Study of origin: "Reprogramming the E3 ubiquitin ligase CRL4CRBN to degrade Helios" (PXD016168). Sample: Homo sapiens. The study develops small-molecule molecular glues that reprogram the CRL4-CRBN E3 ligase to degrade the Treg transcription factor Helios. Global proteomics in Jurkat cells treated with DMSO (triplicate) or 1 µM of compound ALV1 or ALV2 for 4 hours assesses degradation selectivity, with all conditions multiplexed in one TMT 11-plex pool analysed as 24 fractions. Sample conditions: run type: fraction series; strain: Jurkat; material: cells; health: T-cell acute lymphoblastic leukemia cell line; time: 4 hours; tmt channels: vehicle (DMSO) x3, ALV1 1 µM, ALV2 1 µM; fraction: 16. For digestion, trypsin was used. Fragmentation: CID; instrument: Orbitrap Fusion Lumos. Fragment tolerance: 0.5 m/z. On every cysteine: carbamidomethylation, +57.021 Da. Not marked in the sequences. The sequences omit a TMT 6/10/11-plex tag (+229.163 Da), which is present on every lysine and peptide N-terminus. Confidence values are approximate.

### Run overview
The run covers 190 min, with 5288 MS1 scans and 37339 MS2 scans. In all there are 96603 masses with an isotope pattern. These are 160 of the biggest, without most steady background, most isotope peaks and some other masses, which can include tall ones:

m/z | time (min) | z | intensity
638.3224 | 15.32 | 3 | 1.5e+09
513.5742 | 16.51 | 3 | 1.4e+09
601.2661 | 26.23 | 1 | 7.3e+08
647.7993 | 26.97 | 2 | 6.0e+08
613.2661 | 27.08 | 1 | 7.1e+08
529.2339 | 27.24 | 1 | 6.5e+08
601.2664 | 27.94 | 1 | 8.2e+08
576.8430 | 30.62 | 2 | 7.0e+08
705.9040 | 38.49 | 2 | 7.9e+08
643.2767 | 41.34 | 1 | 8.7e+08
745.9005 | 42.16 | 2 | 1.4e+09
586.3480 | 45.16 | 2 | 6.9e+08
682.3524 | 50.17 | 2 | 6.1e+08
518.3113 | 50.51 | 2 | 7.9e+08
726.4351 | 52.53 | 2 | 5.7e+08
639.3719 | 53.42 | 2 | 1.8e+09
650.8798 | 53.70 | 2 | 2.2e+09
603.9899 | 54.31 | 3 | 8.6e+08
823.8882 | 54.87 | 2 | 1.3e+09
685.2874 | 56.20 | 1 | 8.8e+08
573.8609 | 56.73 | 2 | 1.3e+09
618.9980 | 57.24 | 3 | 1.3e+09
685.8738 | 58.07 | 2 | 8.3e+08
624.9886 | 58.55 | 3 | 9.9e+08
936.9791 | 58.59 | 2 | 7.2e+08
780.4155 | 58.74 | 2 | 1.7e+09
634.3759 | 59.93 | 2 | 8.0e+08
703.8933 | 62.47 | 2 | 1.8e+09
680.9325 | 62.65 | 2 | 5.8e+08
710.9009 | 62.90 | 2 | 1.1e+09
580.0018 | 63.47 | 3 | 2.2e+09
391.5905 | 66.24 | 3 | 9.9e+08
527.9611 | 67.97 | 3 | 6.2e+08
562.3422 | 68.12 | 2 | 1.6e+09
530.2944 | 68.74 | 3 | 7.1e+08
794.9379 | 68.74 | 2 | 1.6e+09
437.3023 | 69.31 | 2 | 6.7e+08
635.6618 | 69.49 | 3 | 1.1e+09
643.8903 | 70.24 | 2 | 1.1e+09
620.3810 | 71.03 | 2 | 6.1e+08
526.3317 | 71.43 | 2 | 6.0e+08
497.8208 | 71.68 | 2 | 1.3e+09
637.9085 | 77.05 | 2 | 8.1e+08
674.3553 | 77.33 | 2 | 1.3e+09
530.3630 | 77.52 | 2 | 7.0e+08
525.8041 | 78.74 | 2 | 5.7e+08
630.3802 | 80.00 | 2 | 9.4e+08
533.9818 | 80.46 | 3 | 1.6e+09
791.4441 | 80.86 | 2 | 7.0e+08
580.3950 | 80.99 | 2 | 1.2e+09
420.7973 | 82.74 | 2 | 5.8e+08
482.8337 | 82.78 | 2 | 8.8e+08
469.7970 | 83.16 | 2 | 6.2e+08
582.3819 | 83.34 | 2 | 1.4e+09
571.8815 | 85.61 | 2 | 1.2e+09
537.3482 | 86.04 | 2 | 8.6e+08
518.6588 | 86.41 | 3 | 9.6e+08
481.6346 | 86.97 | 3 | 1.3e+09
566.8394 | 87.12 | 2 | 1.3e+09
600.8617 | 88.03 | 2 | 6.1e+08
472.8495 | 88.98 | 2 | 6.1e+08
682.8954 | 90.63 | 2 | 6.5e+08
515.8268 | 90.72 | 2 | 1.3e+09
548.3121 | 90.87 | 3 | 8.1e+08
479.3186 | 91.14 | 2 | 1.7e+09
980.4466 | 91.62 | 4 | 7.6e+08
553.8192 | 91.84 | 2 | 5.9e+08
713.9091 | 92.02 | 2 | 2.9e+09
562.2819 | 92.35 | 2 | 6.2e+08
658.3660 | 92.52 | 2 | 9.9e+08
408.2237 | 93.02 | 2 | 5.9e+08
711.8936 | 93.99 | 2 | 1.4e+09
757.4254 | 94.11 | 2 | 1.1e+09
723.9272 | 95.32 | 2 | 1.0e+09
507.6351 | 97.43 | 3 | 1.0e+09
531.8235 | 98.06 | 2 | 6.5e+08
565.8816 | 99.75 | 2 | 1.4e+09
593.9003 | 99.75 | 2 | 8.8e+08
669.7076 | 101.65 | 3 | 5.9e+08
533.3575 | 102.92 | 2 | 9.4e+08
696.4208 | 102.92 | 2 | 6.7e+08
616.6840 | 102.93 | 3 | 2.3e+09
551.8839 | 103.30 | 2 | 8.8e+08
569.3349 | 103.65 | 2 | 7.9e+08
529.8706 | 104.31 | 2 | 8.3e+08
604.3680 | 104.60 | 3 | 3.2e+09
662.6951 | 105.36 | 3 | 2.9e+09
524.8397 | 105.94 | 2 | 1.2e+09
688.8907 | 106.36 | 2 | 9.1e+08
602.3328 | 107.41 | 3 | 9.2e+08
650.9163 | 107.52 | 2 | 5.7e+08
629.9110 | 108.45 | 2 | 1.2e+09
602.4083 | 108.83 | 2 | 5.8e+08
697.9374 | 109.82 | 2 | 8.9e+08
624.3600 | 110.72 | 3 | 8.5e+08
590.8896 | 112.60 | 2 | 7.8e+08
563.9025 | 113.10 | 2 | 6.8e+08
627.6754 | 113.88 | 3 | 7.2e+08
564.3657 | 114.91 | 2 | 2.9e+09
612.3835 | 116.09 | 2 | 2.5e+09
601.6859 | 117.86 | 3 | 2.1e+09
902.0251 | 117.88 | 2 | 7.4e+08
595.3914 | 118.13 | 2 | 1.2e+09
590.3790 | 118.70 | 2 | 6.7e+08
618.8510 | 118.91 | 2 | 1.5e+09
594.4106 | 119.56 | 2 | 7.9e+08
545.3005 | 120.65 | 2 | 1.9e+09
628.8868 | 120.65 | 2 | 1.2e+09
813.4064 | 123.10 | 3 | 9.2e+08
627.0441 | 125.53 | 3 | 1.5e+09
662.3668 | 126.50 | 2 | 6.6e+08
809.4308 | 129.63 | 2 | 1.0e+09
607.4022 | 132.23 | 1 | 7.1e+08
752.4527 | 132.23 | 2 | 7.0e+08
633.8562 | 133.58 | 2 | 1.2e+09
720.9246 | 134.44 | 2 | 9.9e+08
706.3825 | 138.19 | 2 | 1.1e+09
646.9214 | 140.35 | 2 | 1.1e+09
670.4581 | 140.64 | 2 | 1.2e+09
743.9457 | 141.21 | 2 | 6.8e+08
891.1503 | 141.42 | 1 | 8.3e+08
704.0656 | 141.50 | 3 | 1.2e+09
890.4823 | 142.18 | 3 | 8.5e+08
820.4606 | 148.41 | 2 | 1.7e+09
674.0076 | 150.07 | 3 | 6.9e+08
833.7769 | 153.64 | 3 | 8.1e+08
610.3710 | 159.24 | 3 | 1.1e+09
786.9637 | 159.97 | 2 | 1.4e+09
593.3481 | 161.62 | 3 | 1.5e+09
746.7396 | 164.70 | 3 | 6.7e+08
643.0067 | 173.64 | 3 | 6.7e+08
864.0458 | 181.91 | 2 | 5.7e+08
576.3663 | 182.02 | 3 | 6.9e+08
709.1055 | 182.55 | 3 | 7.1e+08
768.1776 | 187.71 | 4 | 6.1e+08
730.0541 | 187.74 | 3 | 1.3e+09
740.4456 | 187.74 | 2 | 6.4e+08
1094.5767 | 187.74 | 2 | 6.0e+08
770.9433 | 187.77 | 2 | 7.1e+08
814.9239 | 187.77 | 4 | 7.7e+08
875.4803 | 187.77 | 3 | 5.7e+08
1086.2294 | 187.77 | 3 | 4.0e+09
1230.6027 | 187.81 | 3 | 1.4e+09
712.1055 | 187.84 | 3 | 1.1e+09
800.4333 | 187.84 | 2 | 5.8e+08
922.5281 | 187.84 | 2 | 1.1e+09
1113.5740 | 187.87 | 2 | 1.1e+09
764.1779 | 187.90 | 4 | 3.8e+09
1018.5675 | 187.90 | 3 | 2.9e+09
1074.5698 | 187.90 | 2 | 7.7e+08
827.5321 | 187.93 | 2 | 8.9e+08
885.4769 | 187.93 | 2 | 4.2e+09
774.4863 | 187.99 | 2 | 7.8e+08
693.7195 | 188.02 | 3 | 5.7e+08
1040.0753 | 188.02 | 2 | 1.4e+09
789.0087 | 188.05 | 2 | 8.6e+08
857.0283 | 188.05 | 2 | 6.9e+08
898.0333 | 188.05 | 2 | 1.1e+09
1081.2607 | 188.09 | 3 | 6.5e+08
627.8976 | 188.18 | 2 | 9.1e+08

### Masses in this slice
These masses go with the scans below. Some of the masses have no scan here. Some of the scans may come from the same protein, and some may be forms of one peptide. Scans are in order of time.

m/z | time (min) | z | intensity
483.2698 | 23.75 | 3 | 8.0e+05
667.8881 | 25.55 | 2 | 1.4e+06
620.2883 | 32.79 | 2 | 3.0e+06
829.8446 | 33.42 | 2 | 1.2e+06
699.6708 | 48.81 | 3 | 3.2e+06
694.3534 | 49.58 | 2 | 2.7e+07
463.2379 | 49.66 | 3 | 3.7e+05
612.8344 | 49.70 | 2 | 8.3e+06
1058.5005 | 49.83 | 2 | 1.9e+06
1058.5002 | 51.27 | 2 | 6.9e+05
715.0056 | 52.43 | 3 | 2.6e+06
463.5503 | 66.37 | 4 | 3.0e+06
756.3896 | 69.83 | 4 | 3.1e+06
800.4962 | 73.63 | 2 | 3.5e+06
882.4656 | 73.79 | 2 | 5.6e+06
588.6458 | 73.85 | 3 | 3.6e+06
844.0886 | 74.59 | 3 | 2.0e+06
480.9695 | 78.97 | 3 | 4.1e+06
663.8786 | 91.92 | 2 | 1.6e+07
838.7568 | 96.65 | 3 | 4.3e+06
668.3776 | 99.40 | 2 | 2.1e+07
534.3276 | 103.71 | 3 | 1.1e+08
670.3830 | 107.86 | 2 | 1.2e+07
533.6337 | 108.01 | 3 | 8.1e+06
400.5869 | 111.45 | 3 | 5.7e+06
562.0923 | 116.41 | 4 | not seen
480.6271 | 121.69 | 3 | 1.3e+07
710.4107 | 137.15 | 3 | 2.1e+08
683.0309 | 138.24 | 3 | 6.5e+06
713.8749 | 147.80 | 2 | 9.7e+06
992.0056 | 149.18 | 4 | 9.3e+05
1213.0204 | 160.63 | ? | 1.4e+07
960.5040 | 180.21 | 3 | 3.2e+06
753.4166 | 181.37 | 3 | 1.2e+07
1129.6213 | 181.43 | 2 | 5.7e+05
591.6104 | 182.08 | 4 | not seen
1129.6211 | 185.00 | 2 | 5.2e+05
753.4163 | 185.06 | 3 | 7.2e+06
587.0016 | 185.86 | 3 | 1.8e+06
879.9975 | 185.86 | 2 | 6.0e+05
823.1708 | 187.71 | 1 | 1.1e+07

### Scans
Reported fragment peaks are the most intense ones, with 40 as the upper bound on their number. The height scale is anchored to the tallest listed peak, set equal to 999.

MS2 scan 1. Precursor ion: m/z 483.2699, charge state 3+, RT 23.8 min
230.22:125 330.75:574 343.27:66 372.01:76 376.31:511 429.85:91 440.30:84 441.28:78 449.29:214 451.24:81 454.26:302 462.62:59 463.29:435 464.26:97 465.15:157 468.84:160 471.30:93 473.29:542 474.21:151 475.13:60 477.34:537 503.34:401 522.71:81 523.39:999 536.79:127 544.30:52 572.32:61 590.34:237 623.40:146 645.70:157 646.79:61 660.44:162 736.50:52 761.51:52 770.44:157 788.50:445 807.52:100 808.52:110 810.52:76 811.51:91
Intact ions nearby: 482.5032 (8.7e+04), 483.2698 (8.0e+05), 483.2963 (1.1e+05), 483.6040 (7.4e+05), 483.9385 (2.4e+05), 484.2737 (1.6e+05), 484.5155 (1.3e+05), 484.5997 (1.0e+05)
Proposed sequence: SGESPTHFK
Posterior probability: 0.99
Protein: Tyrosyl-DNA phosphodiesterase 1 (TDP1, Q9NUW8)
Interpreted peaks: y3++ (330.75), y1 (376.31), y5++ (429.85), b7-H2O++ (454.26), b7++ (463.29), y6++ (473.29), p-H2O+++ (477.34), b3 (503.34), y2 (523.39), b8++ (536.79), b4-H2O (572.32), b4 (590.34), y3 (660.44), y4 (761.51), b6-H2O (770.44), b6 (788.50)

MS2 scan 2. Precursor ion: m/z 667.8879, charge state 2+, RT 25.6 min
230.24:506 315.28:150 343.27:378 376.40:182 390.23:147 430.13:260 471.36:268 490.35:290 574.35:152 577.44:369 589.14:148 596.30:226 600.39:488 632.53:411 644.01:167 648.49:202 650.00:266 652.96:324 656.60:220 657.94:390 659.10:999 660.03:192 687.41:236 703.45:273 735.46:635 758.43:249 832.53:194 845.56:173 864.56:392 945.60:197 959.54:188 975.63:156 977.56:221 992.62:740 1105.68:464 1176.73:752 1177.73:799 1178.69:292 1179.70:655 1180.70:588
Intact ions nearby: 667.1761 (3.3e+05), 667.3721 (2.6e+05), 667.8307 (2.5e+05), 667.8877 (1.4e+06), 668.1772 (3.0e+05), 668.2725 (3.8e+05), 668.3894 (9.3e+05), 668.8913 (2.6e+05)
Proposed sequence: LQESASGGK
Posterior probability: 0.99
Protein: Isoform 6 of Lymphoid enhancer-binding factor 1 (LEF1, Q9UJU2-6)
Interpreted peaks: a1 (315.28), b1 (343.27), y1 (376.40), b2 (471.36), y3 (490.35), y4 (577.44), b3 (600.39), y5 (648.49), p-H2O++ (659.10), b4 (687.41), y6 (735.46), b5 (758.43), b6 (845.56), y7 (864.56), b8 (959.54), y8-NH3 (975.63), y8 (992.62)

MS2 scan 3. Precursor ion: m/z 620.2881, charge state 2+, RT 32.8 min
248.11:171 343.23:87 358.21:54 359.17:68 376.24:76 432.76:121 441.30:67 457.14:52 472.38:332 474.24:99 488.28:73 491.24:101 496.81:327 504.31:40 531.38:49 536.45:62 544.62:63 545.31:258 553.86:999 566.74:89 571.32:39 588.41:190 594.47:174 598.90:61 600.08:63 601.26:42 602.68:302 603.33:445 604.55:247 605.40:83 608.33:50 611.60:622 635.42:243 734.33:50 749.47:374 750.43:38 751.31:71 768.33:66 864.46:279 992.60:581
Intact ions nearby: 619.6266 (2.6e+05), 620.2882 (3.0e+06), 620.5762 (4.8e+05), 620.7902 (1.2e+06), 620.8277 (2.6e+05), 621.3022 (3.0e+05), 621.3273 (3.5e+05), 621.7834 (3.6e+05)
Proposed sequence: IEYNDQND
Posterior probability: 0.99
Protein: Filamin-B (FLNB, O75369)
Interpreted peaks: y2 (248.11), b1 (343.23), y3-H2O (358.21), y3-NH3 (359.17), y3 (376.24), b2 (472.38), y4-NH3 (474.24), y4 (491.24), p-H2O++ (611.60), b3 (635.42), b4 (749.47), y6-NH3 (751.31), y6 (768.33), b5 (864.46), b6 (992.60)

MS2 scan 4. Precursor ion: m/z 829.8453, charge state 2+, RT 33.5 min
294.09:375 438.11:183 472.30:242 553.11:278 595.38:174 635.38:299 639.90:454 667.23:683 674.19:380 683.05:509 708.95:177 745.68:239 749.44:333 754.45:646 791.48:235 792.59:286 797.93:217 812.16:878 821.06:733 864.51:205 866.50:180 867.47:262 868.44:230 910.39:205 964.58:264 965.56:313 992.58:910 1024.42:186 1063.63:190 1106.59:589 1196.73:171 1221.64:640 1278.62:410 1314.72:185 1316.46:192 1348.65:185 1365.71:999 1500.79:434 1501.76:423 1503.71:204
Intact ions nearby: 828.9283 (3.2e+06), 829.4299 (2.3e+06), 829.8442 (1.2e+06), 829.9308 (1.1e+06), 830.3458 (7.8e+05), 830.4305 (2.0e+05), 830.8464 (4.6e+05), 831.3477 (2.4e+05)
Compared with scan 3, this peptide measures about 419.11 Da heavier. Recurring here: scan 3's b2, b3, b4, b5 and b6. Moved by the same mass: that scan's y2 to 667.23 (y6 here), y4 to 910.39 (y8 here).
Proposed sequence: IEYNDQNDGSCD
Posterior probability: 0.99
Protein: Filamin-B (FLNB, O75369)
Interpreted peaks: y2 (294.09), y4 (438.11), b2 (472.30), y5 (553.11), b3 (635.38), y6 (667.23), b4 (749.44), p-H2O++ (821.06), b5 (864.51), y8 (910.39), a6 (964.58), b6 (992.58), y9 (1024.42), b7 (1106.59), b8 (1221.64), b9 (1278.62), y11 (1316.46), b10-NH3 (1348.65), b10 (1365.71)

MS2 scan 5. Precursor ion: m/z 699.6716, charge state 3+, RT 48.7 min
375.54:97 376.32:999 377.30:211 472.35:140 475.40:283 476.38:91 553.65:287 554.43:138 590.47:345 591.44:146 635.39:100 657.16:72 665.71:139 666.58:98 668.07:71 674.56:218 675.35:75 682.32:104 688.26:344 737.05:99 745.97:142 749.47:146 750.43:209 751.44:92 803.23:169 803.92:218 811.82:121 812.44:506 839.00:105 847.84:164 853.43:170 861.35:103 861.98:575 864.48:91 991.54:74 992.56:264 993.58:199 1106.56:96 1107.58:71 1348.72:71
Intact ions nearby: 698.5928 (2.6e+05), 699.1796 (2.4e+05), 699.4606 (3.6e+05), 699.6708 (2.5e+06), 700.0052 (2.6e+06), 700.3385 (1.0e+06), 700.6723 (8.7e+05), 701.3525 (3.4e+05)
Compared with scan 4, this peptide measures about 438.32 Da heavier. The peaks in common include scan 4's b2, b3, b4, b5, b6 and b7. Moved by the same mass: that scan's y5 to 991.54 (y7 here), y8 to 1348.72 (y10 here).
Proposed sequence: IEYNDQND[Dehydrated]GSCDVK
Posterior probability: 0.60
Other possibilities: IEYNDQNDGS[Dehydrated]CDVK 0.30
The fragments leave the site open.
Protein: Filamin-B (FLNB, O75369)
Interpreted peaks under the best match: y1 (376.32), y1 iso1 (377.30), b2 (472.35), y2 (475.40), y2 iso1 (476.38), y8++ or b7++ (553.65), y3 (590.47), y3 iso1 (591.44), b3 (635.39), b10++ (674.56), b4 (749.47), y4 (750.43), y4 iso1 (751.44), b12++ (811.82), b13++ (861.35), b5 (864.48), y7 (991.54), b6 (992.56), b6 iso1 (993.58), b7 (1106.56), b7 iso1 (1107.58), y10 (1348.72)

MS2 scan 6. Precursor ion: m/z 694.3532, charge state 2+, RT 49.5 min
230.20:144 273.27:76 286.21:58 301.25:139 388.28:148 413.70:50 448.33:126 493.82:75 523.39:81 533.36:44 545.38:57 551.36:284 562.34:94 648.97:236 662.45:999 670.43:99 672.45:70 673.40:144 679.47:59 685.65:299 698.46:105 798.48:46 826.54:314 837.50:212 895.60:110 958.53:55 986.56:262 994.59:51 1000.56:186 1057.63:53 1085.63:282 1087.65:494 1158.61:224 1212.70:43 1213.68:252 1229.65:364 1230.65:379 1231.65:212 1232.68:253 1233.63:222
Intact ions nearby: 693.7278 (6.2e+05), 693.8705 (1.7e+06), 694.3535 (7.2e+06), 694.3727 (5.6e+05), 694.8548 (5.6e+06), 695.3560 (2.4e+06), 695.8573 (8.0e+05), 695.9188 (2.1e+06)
Proposed sequence: ASYFQCVQR
Posterior probability: 0.99
Protein: G1/S-specific cyclin-D3 (CCND3, P30281)
Interpreted peaks: a1 (273.27), y2-NH3 (286.21), b1 (301.25), b2 (388.28), a3 (523.39), b3-H2O (533.36), y4-NH3 (545.38), b3 (551.36), y4 (562.34), a4 (670.43), y5-H2O (672.45), y5-NH3 (673.40), p-H2O++ (685.65), b4 (698.46), a5 (798.48), b5 (826.54), y6 (837.50), a6 (958.53), b6 (986.56), y7 (1000.56), a7 (1057.63), b7 (1085.63), y8 (1087.65), b8 (1213.68)

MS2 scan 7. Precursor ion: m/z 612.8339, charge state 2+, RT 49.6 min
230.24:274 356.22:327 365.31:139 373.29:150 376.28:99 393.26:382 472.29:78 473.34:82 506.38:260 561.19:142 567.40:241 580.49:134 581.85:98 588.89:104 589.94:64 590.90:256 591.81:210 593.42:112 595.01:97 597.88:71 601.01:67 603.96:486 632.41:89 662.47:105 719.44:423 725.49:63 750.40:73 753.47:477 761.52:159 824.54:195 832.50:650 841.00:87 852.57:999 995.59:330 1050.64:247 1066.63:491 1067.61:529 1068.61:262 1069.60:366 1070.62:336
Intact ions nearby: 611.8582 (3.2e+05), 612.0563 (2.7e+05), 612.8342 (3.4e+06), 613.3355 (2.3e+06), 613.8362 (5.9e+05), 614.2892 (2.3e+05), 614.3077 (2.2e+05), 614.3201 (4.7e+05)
Proposed sequence: YLSCVPTR
Posterior probability: 0.99
Protein: G1/S-specific cyclin-D3 (CCND3, P30281)
Interpreted peaks: y3-NH3 (356.22), a1 (365.31), y3 (373.29), b1 (393.26), y4 (472.29), b2 (506.38), b3 (593.42), p-H2O++ (603.96), y5 (632.41), y6 (719.44), a4 (725.49), b4 (753.47), a5 (824.54), y7 (832.50), b5 (852.57), b7 (1050.64)

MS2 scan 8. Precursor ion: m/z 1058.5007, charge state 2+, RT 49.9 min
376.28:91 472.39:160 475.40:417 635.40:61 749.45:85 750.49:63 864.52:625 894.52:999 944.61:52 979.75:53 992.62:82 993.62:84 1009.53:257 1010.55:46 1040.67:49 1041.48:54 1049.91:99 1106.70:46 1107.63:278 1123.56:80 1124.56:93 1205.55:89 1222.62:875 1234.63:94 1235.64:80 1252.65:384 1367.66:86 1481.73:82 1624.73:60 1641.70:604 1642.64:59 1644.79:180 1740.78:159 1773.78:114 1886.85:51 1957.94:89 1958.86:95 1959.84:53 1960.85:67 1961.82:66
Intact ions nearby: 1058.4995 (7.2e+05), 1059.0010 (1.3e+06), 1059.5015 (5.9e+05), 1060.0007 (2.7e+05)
Compared with scan 4, this peptide measures about 457.31 Da heavier. The peaks in common include that scan's b2, b3, b4 and b5. Moved by the same mass: scan 4's y8 to 1367.66 (y10 here), y9 to 1481.73 (y11 here), y11 to 1773.78 (y13 here).
Proposed sequence: IEYNDQ[Deamidated]NDGSCDVK
Posterior probability: 0.50
Other possibilities: IEYNDQN[Deamidated]DGSCDVK 0.45
The fragments leave the site open.
Protein: Filamin-B (FLNB, O75369)
Interpreted peaks under the best match: y1 (376.28), b2 (472.39), y2 (475.40), b3 (635.40), b4 (749.45), y4 (750.49), b5 (864.52), y6 (894.52), y7-NH3 (992.62), b6 (993.62), y7 (1009.53), y7 iso1 (1010.55), y8-NH3 (1106.70), b7 (1107.63), y8 (1123.56), b8-NH3 (1205.55), b8 (1222.62), y9-H2O (1234.63), y9 (1252.65), y10 (1367.66), y11 (1481.73), b12-NH3 (1624.73), b12 (1641.70), b12 iso1 (1642.64), y12 (1644.79), b13 (1740.78), y13 (1773.78)

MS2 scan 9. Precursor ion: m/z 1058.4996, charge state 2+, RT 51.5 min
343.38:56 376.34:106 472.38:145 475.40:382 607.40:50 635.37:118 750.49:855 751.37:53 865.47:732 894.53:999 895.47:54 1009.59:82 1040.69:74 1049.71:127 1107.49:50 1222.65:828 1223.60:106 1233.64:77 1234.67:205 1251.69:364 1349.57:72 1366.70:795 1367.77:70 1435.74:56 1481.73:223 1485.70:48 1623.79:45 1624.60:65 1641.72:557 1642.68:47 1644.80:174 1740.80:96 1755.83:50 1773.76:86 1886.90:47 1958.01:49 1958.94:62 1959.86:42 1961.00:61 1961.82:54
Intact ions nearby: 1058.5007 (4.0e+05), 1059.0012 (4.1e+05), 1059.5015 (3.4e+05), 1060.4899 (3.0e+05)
Relative to scan 4, this peptide measures about 457.31 Da heavier. The peaks in common include scan 4's b2 and b3. Shifted by that mass: that scan's y9 to 1481.73 (y11 here), y11 to 1773.76 (y13 here).
Proposed sequence: IEYN[Deamidated]DQNDGSCDVK
Posterior probability: 0.95
Protein: Filamin-B (FLNB, O75369)
Interpreted peaks: b1 (343.38), y1 (376.34), b2 (472.38), y2 (475.40), a3 (607.40), b3 (635.37), y4 or b4 (750.49), b5 (865.47), y6 (894.53), y6 iso1 (895.47), y7 (1009.59), p-H2O++ (1049.71), b7 (1107.49), b8 (1222.65), b8 iso1 (1223.60), y9-H2O (1233.64), y9-NH3 (1234.67), y9 (1251.69), y10 (1366.70), y10 iso1 (1367.77), y11 (1481.73), b12-H2O (1623.79), b12-NH3 (1624.60), b12 (1641.72), b12 iso1 (1642.68), y12 (1644.80), b13 (1740.80), y13-H2O (1755.83), y13 (1773.76)

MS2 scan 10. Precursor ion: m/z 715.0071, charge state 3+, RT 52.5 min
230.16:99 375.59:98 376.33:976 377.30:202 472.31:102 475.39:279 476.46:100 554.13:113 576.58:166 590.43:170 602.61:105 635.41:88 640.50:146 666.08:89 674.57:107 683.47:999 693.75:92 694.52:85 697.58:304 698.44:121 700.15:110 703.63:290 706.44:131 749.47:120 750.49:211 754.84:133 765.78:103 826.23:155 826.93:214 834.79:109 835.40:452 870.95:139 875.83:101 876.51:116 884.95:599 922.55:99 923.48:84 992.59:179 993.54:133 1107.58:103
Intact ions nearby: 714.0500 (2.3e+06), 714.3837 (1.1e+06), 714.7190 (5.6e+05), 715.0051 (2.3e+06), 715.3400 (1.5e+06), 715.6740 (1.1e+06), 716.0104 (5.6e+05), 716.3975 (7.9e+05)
Against scan 9, the neutral mass is about 27.01 Da heavier. Shared peaks include scan 9's b2, b3, y1 and y2.
Proposed sequence: IEYNDQNDGS[Formyl]CDVK
Posterior probability: 0.85
Protein: Filamin-B (FLNB, O75369)
Interpreted peaks: y1 (376.33), y1 iso1 (377.30), b2 (472.31), y2 (475.39), y2 iso1 (476.46), b7++ (554.13), y8++ (576.58), y3 (590.43), b3 (635.41), y9++ (640.50), b10++ (697.58), b4 (749.47), y4 (750.49), y11++ (754.84), b12++ (834.79), y6 (922.55), b6 (992.59), b6 iso1 (993.54)

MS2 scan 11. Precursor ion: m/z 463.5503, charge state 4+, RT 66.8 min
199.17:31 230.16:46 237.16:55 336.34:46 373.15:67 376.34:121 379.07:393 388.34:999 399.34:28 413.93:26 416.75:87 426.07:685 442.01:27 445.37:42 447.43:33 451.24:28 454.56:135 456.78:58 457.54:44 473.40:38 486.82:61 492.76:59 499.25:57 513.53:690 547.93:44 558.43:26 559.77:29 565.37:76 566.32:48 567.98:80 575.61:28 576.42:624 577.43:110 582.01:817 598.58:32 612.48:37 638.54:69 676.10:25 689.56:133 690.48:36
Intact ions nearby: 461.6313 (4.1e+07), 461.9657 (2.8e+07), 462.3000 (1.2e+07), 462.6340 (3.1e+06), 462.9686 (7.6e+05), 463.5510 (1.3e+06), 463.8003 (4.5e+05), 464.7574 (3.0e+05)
Proposed sequence: NKPNLHILSK
Posterior probability: 0.99
Protein: Microprocessor complex subunit DGCR8 (DGCR8, Q8WYQ5)
Interpreted peaks: y1 (376.34), b6+++ (388.34), y5++ (413.93), b7+++ (426.07), y2-H2O (445.37), b5++ (513.53), y3-H2O (558.43), y3 (576.42), y3 iso1 (577.43), b6++ (582.01), b7++ (638.54), y4 (689.56), y4 iso1 (690.48)

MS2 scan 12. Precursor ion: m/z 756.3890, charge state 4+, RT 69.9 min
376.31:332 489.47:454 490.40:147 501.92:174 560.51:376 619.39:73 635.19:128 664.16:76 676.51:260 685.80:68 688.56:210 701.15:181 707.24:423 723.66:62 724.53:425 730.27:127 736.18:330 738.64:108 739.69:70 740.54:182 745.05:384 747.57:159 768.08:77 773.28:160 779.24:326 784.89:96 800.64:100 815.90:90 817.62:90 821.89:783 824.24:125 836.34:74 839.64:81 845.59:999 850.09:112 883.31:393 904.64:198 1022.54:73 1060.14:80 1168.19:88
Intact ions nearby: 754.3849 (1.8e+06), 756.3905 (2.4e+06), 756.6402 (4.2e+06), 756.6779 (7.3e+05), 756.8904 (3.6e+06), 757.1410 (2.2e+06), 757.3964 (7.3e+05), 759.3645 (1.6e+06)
Proposed sequence: YIQRPDYADHPLGM[Oxidation]SESEQALK
Posterior probability: 0.99
Protein: Methionine aminopeptidase 1 (METAP1, P53582)
Interpreted peaks: y1 (376.31), y2 (489.47), y2 iso1 (490.40), b6++ (501.92), y3 (560.51), b14+++ (635.19), b15+++ (664.16), b9++ (676.51), y4 (688.56), b16+++ (707.24), b17+++ (736.18), b10++ or y18+++ (745.05), y12++ (768.08), b18+++ (779.24), y5-NH3 (800.64), y5 (817.62), b19+++ (821.89), y13++ (836.34), b20+++ (845.59), b12++ (850.09), b21+++ (883.31), y6 (904.64), b18++ (1168.19)

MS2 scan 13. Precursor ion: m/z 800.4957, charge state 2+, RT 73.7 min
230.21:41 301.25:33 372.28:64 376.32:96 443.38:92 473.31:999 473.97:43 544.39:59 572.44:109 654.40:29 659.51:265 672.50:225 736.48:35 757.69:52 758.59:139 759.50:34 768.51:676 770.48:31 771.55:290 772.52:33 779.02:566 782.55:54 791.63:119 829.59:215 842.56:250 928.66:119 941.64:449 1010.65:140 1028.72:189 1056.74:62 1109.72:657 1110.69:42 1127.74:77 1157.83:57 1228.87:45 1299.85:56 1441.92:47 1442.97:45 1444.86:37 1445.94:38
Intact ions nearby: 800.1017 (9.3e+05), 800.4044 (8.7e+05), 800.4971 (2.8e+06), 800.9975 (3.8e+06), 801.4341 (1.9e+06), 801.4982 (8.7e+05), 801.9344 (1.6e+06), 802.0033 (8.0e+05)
Proposed sequence: AAATQVAVSVPK
Posterior probability: 0.99
Protein: Eukaryotic translation initiation factor 4 gamma 1 (EIF4G1, Q04637)
Interpreted peaks: b1 (301.25), b2 (372.28), y1 (376.32), b3 (443.38), y2 (473.31), b4 (544.39), y3 (572.44), b5-H2O (654.40), y4 (659.51), b5 (672.50), y5 (758.59), y5 iso1 (759.50), b6 (771.55), b6 iso1 (772.52), p-H2O++ (791.63), y6 (829.59), b7 (842.56), y7 (928.66), b8 (941.64), b9-H2O (1010.65), b9 (1028.72), y8 (1056.74), b10-H2O (1109.72), b10 (1127.74), y9 (1157.83), y10 (1228.87), y11 (1299.85)

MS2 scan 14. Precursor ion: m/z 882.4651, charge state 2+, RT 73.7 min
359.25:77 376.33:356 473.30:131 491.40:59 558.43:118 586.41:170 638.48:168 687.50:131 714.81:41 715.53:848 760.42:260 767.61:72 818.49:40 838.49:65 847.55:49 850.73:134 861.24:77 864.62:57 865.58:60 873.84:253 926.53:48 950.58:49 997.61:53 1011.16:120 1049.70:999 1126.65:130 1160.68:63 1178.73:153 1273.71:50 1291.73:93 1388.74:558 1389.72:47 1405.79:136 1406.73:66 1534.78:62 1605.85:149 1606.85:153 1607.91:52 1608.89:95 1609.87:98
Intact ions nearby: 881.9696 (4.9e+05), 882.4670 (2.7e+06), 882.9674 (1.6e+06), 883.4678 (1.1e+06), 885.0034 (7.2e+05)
Proposed sequence: ENLEPNAEFDK
Posterior probability: 0.99
Protein: Protein DBF4 homolog A (DBF4, Q9UBU7)
Interpreted peaks: b1 (359.25), y1 (376.33), b2 (473.30), y2 (491.40), a3 (558.43), b3 (586.41), y3 (638.48), a4 (687.50), b4 (715.53), y4 (767.61), y5 (838.49), p-H2O++ (873.84), b6 (926.53), b7 (997.61), y7 (1049.70), b8 (1126.65), y8-H2O (1160.68), y8 (1178.73), y9 (1291.73), b10 (1388.74), b10 iso1 (1389.72), y10 (1405.79), y10 iso1 (1406.73)

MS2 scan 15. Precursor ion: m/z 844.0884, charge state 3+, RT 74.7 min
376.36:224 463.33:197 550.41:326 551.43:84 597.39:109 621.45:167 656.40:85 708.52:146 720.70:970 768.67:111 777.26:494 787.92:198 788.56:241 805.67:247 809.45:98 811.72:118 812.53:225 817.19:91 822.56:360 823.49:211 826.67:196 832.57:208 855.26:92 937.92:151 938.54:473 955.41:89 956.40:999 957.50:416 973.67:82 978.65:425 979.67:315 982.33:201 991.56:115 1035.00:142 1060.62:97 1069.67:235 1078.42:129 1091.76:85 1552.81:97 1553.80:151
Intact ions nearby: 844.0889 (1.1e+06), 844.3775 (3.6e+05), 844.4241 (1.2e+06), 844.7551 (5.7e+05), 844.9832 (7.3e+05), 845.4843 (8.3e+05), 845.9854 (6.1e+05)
Proposed sequence: M[Oxidation]EDTSFPSGGNAIGVNSASSK
Posterior probability: 0.99
Protein: Protein enabled homolog (ENAH, Q8N8S7)
Interpreted peaks: y1 (376.36), y2 (463.33), y3 (550.41), y3 iso1 (551.43), y4 (621.45), y5 (708.52), b12++ (720.70), b13++ (777.26), y15++ (787.92), b14++ (805.67), b5 (809.45), y6 (822.56), y6 iso1 (823.49), b15++ (855.26), b6-H2O (938.54), b17++ or y18++ (955.41), b6 (956.40), b6 iso1 (957.50), y8 (978.65), y8 iso1 (979.67), b18-H2O++ (982.33), b20++ (1078.42), y9 (1091.76), b13 (1552.81)

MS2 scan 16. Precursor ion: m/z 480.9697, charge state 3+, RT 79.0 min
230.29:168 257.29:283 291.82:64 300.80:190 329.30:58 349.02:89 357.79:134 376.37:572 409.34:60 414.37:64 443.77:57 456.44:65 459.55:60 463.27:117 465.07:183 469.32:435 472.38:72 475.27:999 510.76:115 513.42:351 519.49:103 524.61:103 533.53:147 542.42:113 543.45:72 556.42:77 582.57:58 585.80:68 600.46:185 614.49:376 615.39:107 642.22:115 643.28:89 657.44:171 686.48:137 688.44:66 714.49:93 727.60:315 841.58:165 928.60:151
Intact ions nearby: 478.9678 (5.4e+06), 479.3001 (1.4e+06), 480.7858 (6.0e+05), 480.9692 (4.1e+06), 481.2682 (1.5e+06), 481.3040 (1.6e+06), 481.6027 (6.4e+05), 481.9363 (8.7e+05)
Proposed sequence: LLSALNSHK
Posterior probability: 0.99
Protein: PHD finger protein 1 (PHF1, O43189)
Interpreted peaks: y2++ (257.29), y3++ (300.80), y7+++ (329.30), y4-H2O++ (349.02), y4++ (357.79), y1 (376.37), y5++ (414.37), b2 (456.44), b7++ (465.07), p-H2O+++ (475.27), y2 (513.42), b8-H2O++ (524.61), b8++ (533.53), b3 (543.45), y3-H2O (582.57), y3 (600.46), b4 (614.49), b4 iso1 (615.39), y4 (714.49), b5 (727.60), b6 (841.58), b7 (928.60)

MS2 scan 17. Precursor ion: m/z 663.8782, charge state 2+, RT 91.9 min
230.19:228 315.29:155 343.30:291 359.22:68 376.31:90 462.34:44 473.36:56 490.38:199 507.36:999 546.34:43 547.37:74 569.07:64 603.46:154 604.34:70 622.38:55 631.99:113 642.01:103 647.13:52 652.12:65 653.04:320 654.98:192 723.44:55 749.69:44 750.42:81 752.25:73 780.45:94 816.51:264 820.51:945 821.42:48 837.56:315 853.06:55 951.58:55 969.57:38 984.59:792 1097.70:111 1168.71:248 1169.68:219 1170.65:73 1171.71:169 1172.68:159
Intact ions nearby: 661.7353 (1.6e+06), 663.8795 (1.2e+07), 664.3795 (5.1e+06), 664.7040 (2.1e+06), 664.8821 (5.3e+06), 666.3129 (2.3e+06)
Proposed sequence: IFGGTDMK
Posterior probability: 0.99
Protein: DNA replication licensing factor MCM5 (MCM5, P33992)
Interpreted peaks: a1 (315.29), b1 (343.30), y1-NH3 (359.22), y1 (376.31), a2 (462.34), b2-NH3 (473.36), b2 (490.38), y2 (507.36), b3 (547.37), y3 (622.38), p-H2O++ (654.98), y4 (723.44), y5 (780.45), b6 (820.51), b6 iso1 (821.42), y6 (837.56), b7 (951.58), y7 (984.59)

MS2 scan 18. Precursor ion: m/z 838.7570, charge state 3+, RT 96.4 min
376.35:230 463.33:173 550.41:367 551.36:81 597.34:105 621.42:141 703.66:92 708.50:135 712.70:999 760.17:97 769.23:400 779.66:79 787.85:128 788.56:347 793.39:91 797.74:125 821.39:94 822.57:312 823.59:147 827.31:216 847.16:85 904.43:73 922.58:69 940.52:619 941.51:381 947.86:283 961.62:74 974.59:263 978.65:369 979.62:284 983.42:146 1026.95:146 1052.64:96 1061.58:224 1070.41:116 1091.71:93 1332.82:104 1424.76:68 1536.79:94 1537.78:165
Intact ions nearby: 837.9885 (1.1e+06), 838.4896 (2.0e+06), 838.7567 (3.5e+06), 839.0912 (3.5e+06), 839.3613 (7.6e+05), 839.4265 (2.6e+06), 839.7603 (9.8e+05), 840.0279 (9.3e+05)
Relative to scan 15, this peptide measures about 15.99 Da lighter. The peaks in common include scan 15's y2, y3, y4, y5, y6, y8, y9 and y15++. Moved by the same mass, divided by the ion's charge: scan 15's b5 to 793.39, b6 to 940.52, b12++ to 712.70, b13 to 1536.79, b13++ to 769.23.
Proposed sequence: MEDTSFPSGGNAIGVNSASSK
Posterior probability: 0.99
Protein: Protein enabled homolog (ENAH, Q8N8S7)
Interpreted peaks: y1 (376.35), y2 (463.33), y3 (550.41), y3 iso1 (551.36), y4 (621.42), b12-H2O++ (703.66), y5 (708.50), b12++ (712.70), b13-H2O++ (760.17), b13++ (769.23), y15++ (787.85), b5 (793.39), b14++ (797.74), y6 (822.57), y6 iso1 (823.59), b15++ (847.16), b6-H2O (922.58), b6 (940.52), b6 iso1 (941.51), b17++ (947.86), y8-NH3 (961.62), y8 (978.65), y8 iso1 (979.62), b18++ (983.42), b19++ (1026.95), b20++ (1070.41), y9 (1091.71), b13 (1536.79)

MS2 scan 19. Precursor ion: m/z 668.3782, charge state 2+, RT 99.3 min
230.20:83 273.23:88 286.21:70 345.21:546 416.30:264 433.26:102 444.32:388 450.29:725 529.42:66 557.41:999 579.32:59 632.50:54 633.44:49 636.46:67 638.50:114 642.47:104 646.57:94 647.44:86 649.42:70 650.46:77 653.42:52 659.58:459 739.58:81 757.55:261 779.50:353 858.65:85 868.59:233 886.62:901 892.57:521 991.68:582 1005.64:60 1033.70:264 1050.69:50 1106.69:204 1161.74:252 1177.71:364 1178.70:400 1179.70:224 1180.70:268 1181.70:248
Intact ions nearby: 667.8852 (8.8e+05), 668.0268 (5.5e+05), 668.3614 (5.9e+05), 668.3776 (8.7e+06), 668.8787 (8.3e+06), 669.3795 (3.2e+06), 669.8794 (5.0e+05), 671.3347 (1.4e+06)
Proposed sequence: DVLISEFQR
Posterior probability: 0.99
Protein: Protein ILRUN (ILRUN, Q9H6K1)
Interpreted peaks: y2-NH3 (286.21), b1 (345.21), a2 (416.30), y3-NH3 (433.26), b2 (444.32), y3 (450.29), a3 (529.42), b3 (557.41), y4 (579.32), a4 (642.47), y5-NH3 (649.42), b4-NH3 (653.42), p-H2O++ (659.58), b5-H2O (739.58), b5 (757.55), y6 (779.50), b6-H2O (868.59), b6 (886.62), y7 (892.57), y8 (991.68), a7 (1005.64), b7 (1033.70), b8 (1161.74)

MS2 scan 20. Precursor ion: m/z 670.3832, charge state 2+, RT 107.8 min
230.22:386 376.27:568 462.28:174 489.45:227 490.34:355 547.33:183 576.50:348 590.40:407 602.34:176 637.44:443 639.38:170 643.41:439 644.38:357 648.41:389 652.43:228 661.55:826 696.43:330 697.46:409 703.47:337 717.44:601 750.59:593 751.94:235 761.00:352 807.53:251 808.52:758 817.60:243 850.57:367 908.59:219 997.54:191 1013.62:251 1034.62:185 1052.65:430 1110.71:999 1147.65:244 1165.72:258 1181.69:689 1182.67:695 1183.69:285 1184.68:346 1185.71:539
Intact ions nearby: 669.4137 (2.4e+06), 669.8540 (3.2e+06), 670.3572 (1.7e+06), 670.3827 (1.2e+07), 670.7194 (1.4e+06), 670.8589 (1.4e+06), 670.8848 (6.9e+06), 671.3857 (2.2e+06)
Proposed sequence: PYFLGTGSIR
Posterior probability: 0.99
Protein: Microprocessor complex subunit DGCR8 (DGCR8, Q8WYQ5)
Interpreted peaks: a2 (462.28), b2 (490.34), y6 (590.40), b3 (637.44), p-H2O++ (661.55), y7 (703.47), b4 (750.59), b5 (807.53), y8 (850.57), b6 (908.59), y9 (1013.62), b8-H2O (1034.62), b8 (1052.65), b9-H2O (1147.65), b9 (1165.72)

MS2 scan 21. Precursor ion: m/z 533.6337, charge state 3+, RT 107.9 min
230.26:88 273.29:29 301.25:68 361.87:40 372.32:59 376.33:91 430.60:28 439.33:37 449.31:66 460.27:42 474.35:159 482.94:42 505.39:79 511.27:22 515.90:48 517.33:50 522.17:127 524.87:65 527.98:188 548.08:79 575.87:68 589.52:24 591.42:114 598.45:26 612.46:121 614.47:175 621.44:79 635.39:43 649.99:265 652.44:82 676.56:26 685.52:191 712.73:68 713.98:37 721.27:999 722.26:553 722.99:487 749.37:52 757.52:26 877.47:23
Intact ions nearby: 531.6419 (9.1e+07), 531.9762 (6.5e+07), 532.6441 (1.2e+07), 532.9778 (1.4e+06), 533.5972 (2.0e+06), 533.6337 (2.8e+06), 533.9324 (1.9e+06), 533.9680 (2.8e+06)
Proposed sequence: QVEYTPFEK
Posterior probability: 0.65
Protein: Filamin-B (FLNB, O75369), if the peptide is right
Interpreted peaks: y1 (376.33), b2-H2O (439.33), b6++ (474.35), y2 (505.39), p-H2O+++ (527.98), b8++ or y8-H2O++ (612.46), y8++ (621.44), y3-NH3 (635.39), y3 (652.44)

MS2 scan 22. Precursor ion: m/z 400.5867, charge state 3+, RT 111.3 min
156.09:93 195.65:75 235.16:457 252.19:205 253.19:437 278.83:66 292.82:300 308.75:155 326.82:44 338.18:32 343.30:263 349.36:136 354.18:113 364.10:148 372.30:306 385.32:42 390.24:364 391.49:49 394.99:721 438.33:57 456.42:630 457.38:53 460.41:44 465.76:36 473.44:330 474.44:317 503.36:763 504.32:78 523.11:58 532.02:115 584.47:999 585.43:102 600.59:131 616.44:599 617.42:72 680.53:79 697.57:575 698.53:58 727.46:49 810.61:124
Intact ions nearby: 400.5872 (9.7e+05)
Proposed sequence: ILQLLHPH
Posterior probability: 0.99
Protein: Microprocessor complex subunit DGCR8 (DGCR8, Q8WYQ5)
Interpreted peaks: y1 (156.09), y3++ (195.65), y2-H2O (235.16), y4++ (252.19), y2 (253.19), y5++ (308.75), b1 (343.30), b4++ (349.36), y3-H2O or y6++ (372.30), y3 (390.24), p-H2O+++ (394.99), b2-H2O (438.33), b2 (456.42), b2 iso1 (457.38), y4 (503.36), y4 iso1 (504.32), b7++ (523.11), b3 (584.47), b3 iso1 (585.43), y5 (616.44), y5 iso1 (617.42), b4-NH3 (680.53), b4 (697.57), b4 iso1 (698.53), y6-NH3 (727.46), b5 (810.61)

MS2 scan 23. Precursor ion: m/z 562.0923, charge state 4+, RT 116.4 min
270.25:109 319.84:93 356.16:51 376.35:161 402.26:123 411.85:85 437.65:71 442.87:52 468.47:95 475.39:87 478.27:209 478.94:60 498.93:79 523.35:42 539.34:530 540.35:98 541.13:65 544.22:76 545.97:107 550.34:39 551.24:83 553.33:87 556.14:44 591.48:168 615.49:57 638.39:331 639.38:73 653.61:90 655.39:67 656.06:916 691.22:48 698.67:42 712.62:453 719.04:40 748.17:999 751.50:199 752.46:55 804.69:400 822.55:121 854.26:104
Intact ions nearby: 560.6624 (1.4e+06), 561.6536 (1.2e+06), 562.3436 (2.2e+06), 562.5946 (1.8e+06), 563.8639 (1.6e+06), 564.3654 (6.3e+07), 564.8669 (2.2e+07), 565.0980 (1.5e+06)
Proposed sequence: KSPIAPEELALVHNLR
Posterior probability: 0.99
Protein: Small ribosomal subunit protein mS29 (DAP3, P51398)
Interpreted peaks: y2-H2O or y4++ (270.25), y5++ (319.84), y6++ (376.35), y3 (402.26), y7++ (411.85), b4++ (442.87), y8++ (468.47), b5++ (478.27), y4 (539.34), y4 iso1 (540.35), b7++ (591.48), y5 (638.39), y5 iso1 (639.38), b14+++ (653.61), b8++ (656.06), b9++ (712.62), b10++ (748.17), y6 (751.50), y6 iso1 (752.46), b11++ (804.69), y7 (822.55), b12++ (854.26)

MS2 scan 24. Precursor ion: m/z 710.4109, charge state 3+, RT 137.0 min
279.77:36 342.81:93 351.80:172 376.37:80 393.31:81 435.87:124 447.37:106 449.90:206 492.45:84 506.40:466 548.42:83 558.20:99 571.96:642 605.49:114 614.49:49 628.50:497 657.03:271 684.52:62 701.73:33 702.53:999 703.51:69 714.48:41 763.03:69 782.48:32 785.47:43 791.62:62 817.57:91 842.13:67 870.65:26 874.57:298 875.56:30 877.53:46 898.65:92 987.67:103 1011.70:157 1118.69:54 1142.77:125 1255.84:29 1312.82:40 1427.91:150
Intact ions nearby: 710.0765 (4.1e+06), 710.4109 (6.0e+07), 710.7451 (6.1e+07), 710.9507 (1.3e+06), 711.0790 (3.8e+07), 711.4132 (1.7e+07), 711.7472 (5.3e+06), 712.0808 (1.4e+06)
Proposed sequence: RGDINLLMLGDPGTAK
Posterior probability: 0.99
Protein: DNA replication licensing factor MCM5 (MCM5, P33992)
Interpreted peaks: b3++ (279.77), y5++ (351.80), y1 (376.37), b5++ (393.31), y2 (447.37), b6++ (449.90), b7++ (506.40), y3 (548.42), b8++ (571.96), y4 (605.49), b9++ (628.50), b10++ (657.03), y5-H2O (684.52), y5 (702.53), y5 iso1 (703.51), b11++ (714.48), b12++ (763.03), b13-H2O++ (782.48), b5 (785.47), b13++ (791.62), y6 (817.57), b14++ (842.13), a6 (870.65), y7 (874.57), y7 iso1 (875.56), b15++ (877.53), b6 (898.65), y8 (987.67), b7 (1011.70), y9 (1118.69), b8 (1142.77), b9 (1255.84), b10 (1312.82), b11 (1427.91)

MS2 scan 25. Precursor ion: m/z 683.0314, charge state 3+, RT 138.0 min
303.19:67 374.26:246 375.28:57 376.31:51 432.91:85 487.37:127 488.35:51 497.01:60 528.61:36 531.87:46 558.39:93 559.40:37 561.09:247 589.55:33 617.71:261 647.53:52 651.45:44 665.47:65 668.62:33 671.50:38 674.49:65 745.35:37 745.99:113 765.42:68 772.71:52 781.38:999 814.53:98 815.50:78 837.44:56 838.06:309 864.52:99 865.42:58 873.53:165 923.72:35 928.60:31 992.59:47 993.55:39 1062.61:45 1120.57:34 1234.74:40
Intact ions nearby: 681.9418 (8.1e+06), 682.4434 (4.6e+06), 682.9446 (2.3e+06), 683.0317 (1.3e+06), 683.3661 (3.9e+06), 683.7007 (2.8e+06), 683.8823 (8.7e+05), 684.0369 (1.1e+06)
Proposed sequence: YQEDVQQLQQALAQR
Posterior probability: 0.99
Protein: Centrosome-associated protein CEP250 (CEP250, Q9BV73)
Interpreted peaks: y2 (303.19), y3 (374.26), y3 iso1 (375.28), b5++ (432.91), y4 (487.37), y4 iso1 (488.35), y9++ (528.61), y5 (558.39), y5 iso1 (559.40), b7++ (561.09), b8++ (617.71), b10++ (745.35), b4 (765.42), b11++ (781.38), y7 (814.53), b12++ (837.44), b5 (864.52), b5 iso1 (865.42), b6 (992.59), b7 (1120.57)

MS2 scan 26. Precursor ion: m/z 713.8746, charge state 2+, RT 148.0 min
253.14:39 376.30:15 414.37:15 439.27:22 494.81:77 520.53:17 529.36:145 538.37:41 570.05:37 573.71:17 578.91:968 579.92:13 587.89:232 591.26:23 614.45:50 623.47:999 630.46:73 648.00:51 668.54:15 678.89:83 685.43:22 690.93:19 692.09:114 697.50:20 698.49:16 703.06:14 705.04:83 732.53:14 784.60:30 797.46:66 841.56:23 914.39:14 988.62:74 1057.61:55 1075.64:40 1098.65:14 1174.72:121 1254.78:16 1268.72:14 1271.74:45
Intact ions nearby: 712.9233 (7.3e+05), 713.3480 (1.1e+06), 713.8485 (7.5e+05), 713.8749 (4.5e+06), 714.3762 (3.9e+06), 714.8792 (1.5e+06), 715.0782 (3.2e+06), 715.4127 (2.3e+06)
Proposed sequence: AISEPNFSVAY
Posterior probability: 0.90
Protein: Eukaryotic translation initiation factor 4 gamma 1 (EIF4G1, Q04637)
Interpreted peaks: y2 (253.14), b2 (414.37), y4 (439.27), b4 (630.46), p-H2O++ (705.04), y7 (797.46), b6 (841.56), b7 (988.62), b8-H2O (1057.61), b8 (1075.64), b9 (1174.72)

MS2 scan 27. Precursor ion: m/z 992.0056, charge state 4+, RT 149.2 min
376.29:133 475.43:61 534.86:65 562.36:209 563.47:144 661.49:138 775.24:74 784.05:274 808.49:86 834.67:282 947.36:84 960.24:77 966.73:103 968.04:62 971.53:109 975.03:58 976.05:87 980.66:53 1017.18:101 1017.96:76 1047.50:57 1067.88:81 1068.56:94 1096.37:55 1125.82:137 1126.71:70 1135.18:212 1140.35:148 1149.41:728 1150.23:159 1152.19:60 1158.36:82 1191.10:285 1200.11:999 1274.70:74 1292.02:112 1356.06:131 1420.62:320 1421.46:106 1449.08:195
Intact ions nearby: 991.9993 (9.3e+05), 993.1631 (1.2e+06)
Proposed sequence: GLVEPVNVVDN[Deamidated]GDGTHTVTYTPSQEGPYM[Oxidation]VSVK
Posterior probability: 0.80
Other possibilities: GLVEPVN[Deamidated]VVDNGDGTHTVTYTPSQEGPYM[Oxidation]VSVK 0.15
The fragments leave the site open.
Protein: Filamin-B (FLNB, O75369)
Interpreted peaks under the best match: y1 (376.29), y2 (475.43), y7++ (534.86), y3 (562.36), y4 (661.49), y12++ (784.05), y5 (808.49), y13++ (834.67), y15++ (966.73), b17++ (968.04), y6 (971.53), b19++ (1067.88), y7 (1068.56), y18++ (1135.18), b20++ (1149.41), b21-H2O++ (1191.10), b21++ (1200.11), b23++ (1292.02), b24++ (1356.06), b25++ (1420.62), b26++ (1449.08)

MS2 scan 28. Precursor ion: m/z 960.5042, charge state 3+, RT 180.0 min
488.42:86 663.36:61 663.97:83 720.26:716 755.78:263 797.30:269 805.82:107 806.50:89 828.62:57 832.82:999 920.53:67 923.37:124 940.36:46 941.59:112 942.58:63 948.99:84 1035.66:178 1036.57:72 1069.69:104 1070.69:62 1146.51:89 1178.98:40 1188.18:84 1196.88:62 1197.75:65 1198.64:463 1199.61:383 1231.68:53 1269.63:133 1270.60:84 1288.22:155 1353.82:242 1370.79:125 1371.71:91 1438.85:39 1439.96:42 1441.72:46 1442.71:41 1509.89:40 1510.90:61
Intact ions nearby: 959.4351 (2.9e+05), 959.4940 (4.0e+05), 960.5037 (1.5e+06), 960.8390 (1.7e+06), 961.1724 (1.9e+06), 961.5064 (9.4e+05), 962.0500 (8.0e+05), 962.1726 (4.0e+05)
Proposed sequence: TQQQLLQQQLATAYDDDTTSLLR
Posterior probability: 0.99
Protein: Afadin- and alpha-actinin-binding protein (SSX2IP, Q9Y2D8)
Interpreted peaks: y4 (488.42), b10++ (720.26), b11++ (755.78), b12-H2O++ (797.30), b12++ (805.82), b5 (828.62), b13-H2O++ (832.82), y8 (920.53), b14++ (923.37), b6 (941.59), b6 iso1 (942.58), y9 (1035.66), y9 iso1 (1036.57), b7 (1069.69), b7 iso1 (1070.69), b19++ (1196.88), b8 (1197.75), y10 (1198.64), y10 iso1 (1199.61), y11 (1269.63), y11 iso1 (1270.60), y12 (1370.79), y12 iso1 (1371.71), b10 (1438.85), b10 iso1 (1439.96), y13 (1441.72), y13 iso1 (1442.71), b11 (1509.89)

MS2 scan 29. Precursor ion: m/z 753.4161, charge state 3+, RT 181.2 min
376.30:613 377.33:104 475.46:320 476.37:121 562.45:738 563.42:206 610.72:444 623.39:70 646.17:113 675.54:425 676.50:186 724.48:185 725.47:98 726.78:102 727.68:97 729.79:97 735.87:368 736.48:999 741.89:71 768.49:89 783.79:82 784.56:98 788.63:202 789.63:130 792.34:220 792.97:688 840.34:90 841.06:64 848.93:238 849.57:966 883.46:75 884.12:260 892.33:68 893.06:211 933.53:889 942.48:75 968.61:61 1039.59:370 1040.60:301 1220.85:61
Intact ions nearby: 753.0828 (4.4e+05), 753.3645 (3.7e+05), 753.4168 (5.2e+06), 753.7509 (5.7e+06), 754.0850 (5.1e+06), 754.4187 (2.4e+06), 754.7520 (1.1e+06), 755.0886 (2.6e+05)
Proposed sequence: VMYTPM[Oxidation]APGNYLISVK
Posterior probability: 0.95
Protein: Filamin-B (FLNB, O75369)
Interpreted peaks: y1 (376.30), y1 iso1 (377.33), y2 (475.46), y2 iso1 (476.37), y3 (562.45), y3 iso1 (563.42), y9++ (610.72), b3 (623.39), y10++ (646.17), y4 (675.54), y4 iso1 (676.50), b4 (724.48), b4 iso1 (725.47), b11++ (735.87), y5 (788.63), y5 iso1 (789.63), b12++ (792.34), b13++ (848.93), b14-H2O++ (883.46), b14++ (892.33), b15++ (942.48), b6 (968.61), b7 (1039.59), b7 iso1 (1040.60)

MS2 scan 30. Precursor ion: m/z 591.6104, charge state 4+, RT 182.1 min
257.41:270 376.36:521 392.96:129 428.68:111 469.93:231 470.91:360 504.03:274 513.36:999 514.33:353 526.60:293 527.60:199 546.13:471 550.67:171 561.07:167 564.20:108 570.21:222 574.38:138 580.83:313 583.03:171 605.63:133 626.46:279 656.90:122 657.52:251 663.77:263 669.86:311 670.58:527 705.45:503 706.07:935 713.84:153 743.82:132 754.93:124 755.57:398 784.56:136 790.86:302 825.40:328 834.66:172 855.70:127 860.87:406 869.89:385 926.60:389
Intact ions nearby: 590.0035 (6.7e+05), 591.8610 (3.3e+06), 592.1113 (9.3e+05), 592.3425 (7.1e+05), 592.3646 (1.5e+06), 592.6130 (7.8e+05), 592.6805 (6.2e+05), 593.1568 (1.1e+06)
Proposed sequence: RGPLLTALSAEAVASALHK
Posterior probability: 0.99
Protein: Centrosome-associated protein CEP250 (CEP250, Q9BV73)
Interpreted peaks: y2++ (257.41), y1 (376.36), y5++ (392.96), b7++ (469.93), y2 (513.36), y2 iso1 (514.33), b8++ (526.60), b9-H2O++ (561.07), b9++ (570.21), b10++ (605.63), y3 (626.46), y11++ (656.90), b18+++ (663.77), b11++ (669.86), b12++ (705.45), y12++ (713.84), b13++ (754.93), y5 (784.56), b14++ (790.86), y6 (855.70), b16++ (869.89)

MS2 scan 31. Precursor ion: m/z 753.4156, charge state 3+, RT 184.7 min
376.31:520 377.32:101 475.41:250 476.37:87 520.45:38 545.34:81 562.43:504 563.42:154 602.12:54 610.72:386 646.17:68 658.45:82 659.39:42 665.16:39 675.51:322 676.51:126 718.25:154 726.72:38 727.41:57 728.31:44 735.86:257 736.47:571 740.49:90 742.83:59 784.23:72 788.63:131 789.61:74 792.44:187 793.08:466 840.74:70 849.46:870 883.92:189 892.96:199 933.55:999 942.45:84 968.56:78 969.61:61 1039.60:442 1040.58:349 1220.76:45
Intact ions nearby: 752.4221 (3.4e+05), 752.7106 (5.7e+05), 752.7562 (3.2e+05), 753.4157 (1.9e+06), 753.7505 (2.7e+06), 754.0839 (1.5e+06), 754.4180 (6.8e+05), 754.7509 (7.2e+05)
The same precursor as scan 29, but 3 min later. A modification may sit on another residue here, which would move the fragments between the two sites. Recurring here: that scan's b15++, y1, y2, y3, y4, y5, y9++ and y10++.
Proposed sequence: VM[Oxidation]YTPMAPGNYLISVK
Posterior probability: 0.90
Other possibilities: VMYTPM[Oxidation]APGNYLISVK 0.10
The fragments leave the site open.
Protein: Filamin-B (FLNB, O75369)
Interpreted peaks under the best match: y1 (376.31), y1 iso1 (377.32), y2 (475.41), b7++ (520.45), y3-NH3 (545.34), y3 (562.43), y3 iso1 (563.42), y9++ (610.72), y10++ (646.17), y4-NH3 (658.45), y4-NH3 iso1 (659.39), y4 (675.51), y4 iso1 (676.51), b11++ (735.86), b4 (740.49), y5 (788.63), y5 iso1 (789.61), b12++ (792.44), b15++ (942.45), b6 (968.56), b6 iso1 (969.61), b7 (1039.60), b7 iso1 (1040.58)

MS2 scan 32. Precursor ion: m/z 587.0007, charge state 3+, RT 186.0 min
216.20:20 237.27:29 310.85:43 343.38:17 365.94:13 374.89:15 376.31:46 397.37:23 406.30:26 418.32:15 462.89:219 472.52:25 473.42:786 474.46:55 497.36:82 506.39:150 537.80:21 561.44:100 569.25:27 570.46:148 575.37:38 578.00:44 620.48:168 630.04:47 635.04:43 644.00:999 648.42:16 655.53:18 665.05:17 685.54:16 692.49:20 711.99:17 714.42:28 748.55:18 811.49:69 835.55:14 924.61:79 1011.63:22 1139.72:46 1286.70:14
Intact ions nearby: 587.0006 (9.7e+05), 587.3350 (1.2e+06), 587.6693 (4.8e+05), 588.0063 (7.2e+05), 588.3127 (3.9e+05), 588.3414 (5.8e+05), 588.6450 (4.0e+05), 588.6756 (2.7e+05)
Proposed sequence: SVMTYLSQFPK
Posterior probability: 0.99
Protein: Filamin-B (FLNB, O75369) (or a close relative)
Interpreted peaks: y2++ (237.27), y3++ (310.85), y1 (376.31), b5-H2O++ (397.37), b5++ (406.30), b6++ (462.89), y2 (473.42), y2 iso1 (474.46), b7-H2O++ (497.36), b7++ (506.39), b8-H2O++ (561.44), b8++ (570.46), y3 (620.48), b9-H2O++ (635.04), b9++ (644.00), b4 (648.42), b10++ (692.49), y4 (748.55), b5 (811.49), y5 (835.55), b6 (924.61), b7 (1011.63), b8 (1139.72), b9 (1286.70)

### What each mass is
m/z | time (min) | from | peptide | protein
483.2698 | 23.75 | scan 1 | SGESPTHFK | TDP1
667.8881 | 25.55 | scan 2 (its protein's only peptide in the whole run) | LQESASGGK | LEF1 (rests on one peptide)
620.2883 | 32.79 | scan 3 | IEYNDQND | FLNB
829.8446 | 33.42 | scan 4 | IEYNDQNDGSCD | FLNB
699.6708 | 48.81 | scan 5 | IEYNDQND[Dehydrated]GSCDVK (site uncertain) | FLNB
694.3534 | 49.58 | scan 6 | ASYFQCVQR | CCND3
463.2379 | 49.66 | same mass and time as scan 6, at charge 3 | ASYFQCVQR | CCND3
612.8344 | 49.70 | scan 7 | YLSCVPTR | CCND3
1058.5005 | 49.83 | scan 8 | IEYNDQ[Deamidated]NDGSCDVK (site uncertain) | FLNB
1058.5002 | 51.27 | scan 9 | IEYN[Deamidated]DQNDGSCDVK | FLNB
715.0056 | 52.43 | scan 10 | IEYNDQNDGS[Formyl]CDVK | FLNB
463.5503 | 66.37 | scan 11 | NKPNLHILSK | DGCR8
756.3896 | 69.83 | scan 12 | YIQRPDYADHPLGM[Oxidation]SESEQALK | METAP1
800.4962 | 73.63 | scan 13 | AAATQVAVSVPK | EIF4G1
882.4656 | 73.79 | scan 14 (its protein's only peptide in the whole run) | ENLEPNAEFDK | DBF4 (rests on one peptide)
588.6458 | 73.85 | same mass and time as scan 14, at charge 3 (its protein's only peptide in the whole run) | ENLEPNAEFDK | DBF4 (rests on one peptide)
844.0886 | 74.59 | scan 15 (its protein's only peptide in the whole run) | M[Oxidation]EDTSFPSGGNAIGVNSASSK | ENAH (rests on one peptide)
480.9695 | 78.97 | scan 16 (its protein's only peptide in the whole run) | LLSALNSHK | PHF1 (rests on one peptide)
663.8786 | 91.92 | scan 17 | IFGGTDMK | MCM5
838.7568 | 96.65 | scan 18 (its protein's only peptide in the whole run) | MEDTSFPSGGNAIGVNSASSK | ENAH (rests on one peptide)
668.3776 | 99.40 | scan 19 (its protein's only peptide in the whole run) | DVLISEFQR | ILRUN (rests on one peptide)
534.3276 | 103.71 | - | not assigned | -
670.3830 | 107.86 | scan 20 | PYFLGTGSIR | DGCR8
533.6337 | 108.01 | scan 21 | QVEYTPFEK (uncertain) | FLNB, if the peptide is right
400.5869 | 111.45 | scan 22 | ILQLLHPH | DGCR8
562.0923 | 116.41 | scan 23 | KSPIAPEELALVHNLR | DAP3
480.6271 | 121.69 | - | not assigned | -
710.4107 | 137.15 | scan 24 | RGDINLLMLGDPGTAK | MCM5
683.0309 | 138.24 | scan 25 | YQEDVQQLQQALAQR | CEP250
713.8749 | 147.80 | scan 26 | AISEPNFSVAY | EIF4G1
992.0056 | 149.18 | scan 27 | GLVEPVNVVDN[Deamidated]GDGTHTVTYTPSQEGPYM[Oxidation]VSVK (site uncertain) | FLNB
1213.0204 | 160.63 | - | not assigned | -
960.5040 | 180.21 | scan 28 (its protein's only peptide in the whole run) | TQQQLLQQQLATAYDDDTTSLLR | SSX2IP (rests on one peptide)
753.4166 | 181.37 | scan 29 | VMYTPM[Oxidation]APGNYLISVK | FLNB
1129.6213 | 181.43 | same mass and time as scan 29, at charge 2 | VMYTPM[Oxidation]APGNYLISVK | FLNB
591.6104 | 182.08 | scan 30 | RGPLLTALSAEAVASALHK | CEP250
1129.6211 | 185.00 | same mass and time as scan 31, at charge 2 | VM[Oxidation]YTPMAPGNYLISVK (site uncertain) | FLNB
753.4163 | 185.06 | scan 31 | VM[Oxidation]YTPMAPGNYLISVK (site uncertain) | FLNB
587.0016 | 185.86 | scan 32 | SVMTYLSQFPK | FLNB (or a close relative)
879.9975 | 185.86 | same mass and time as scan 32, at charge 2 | SVMTYLSQFPK | FLNB (or a close relative)
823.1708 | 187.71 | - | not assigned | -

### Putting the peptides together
- Scans 3, 4, 5, 8, 9, 10, 27, 29, 31 and 32: 6 peptides of Filamin-B (FLNB, O75369). These scans cover residues 229-239, 594-607, 1464-1496 and 2440-2455 of its 2602 residues. 1 of the peptides could also come from a close relative. Scan 21 may belong here too.
- Scans 6 and 7: 2 peptides of G1/S-specific cyclin-D3 (CCND3, P30281). These scans cover residues 42-50 and 88-95 of its 292 residues.
- Scans 11, 20 and 22: 3 peptides of Microprocessor complex subunit DGCR8 (DGCR8, Q8WYQ5). These scans cover residues 332-341, 680-687 and 725-734 of its 773 residues.
- Scans 13 and 26: 2 peptides of Eukaryotic translation initiation factor 4 gamma 1 (EIF4G1, Q04637). These scans cover residues 502-513 and 805-815 of its 1599 residues.
- Scans 17 and 24: 2 peptides of DNA replication licensing factor MCM5 (MCM5, P33992). These scans cover residues 343-350 and 372-387 of its 734 residues.
- Scans 25 and 30: 2 peptides of Centrosome-associated protein CEP250 (CEP250, Q9BV73). These scans cover residues 1229-1247 and 2033-2047 of its 2442 residues.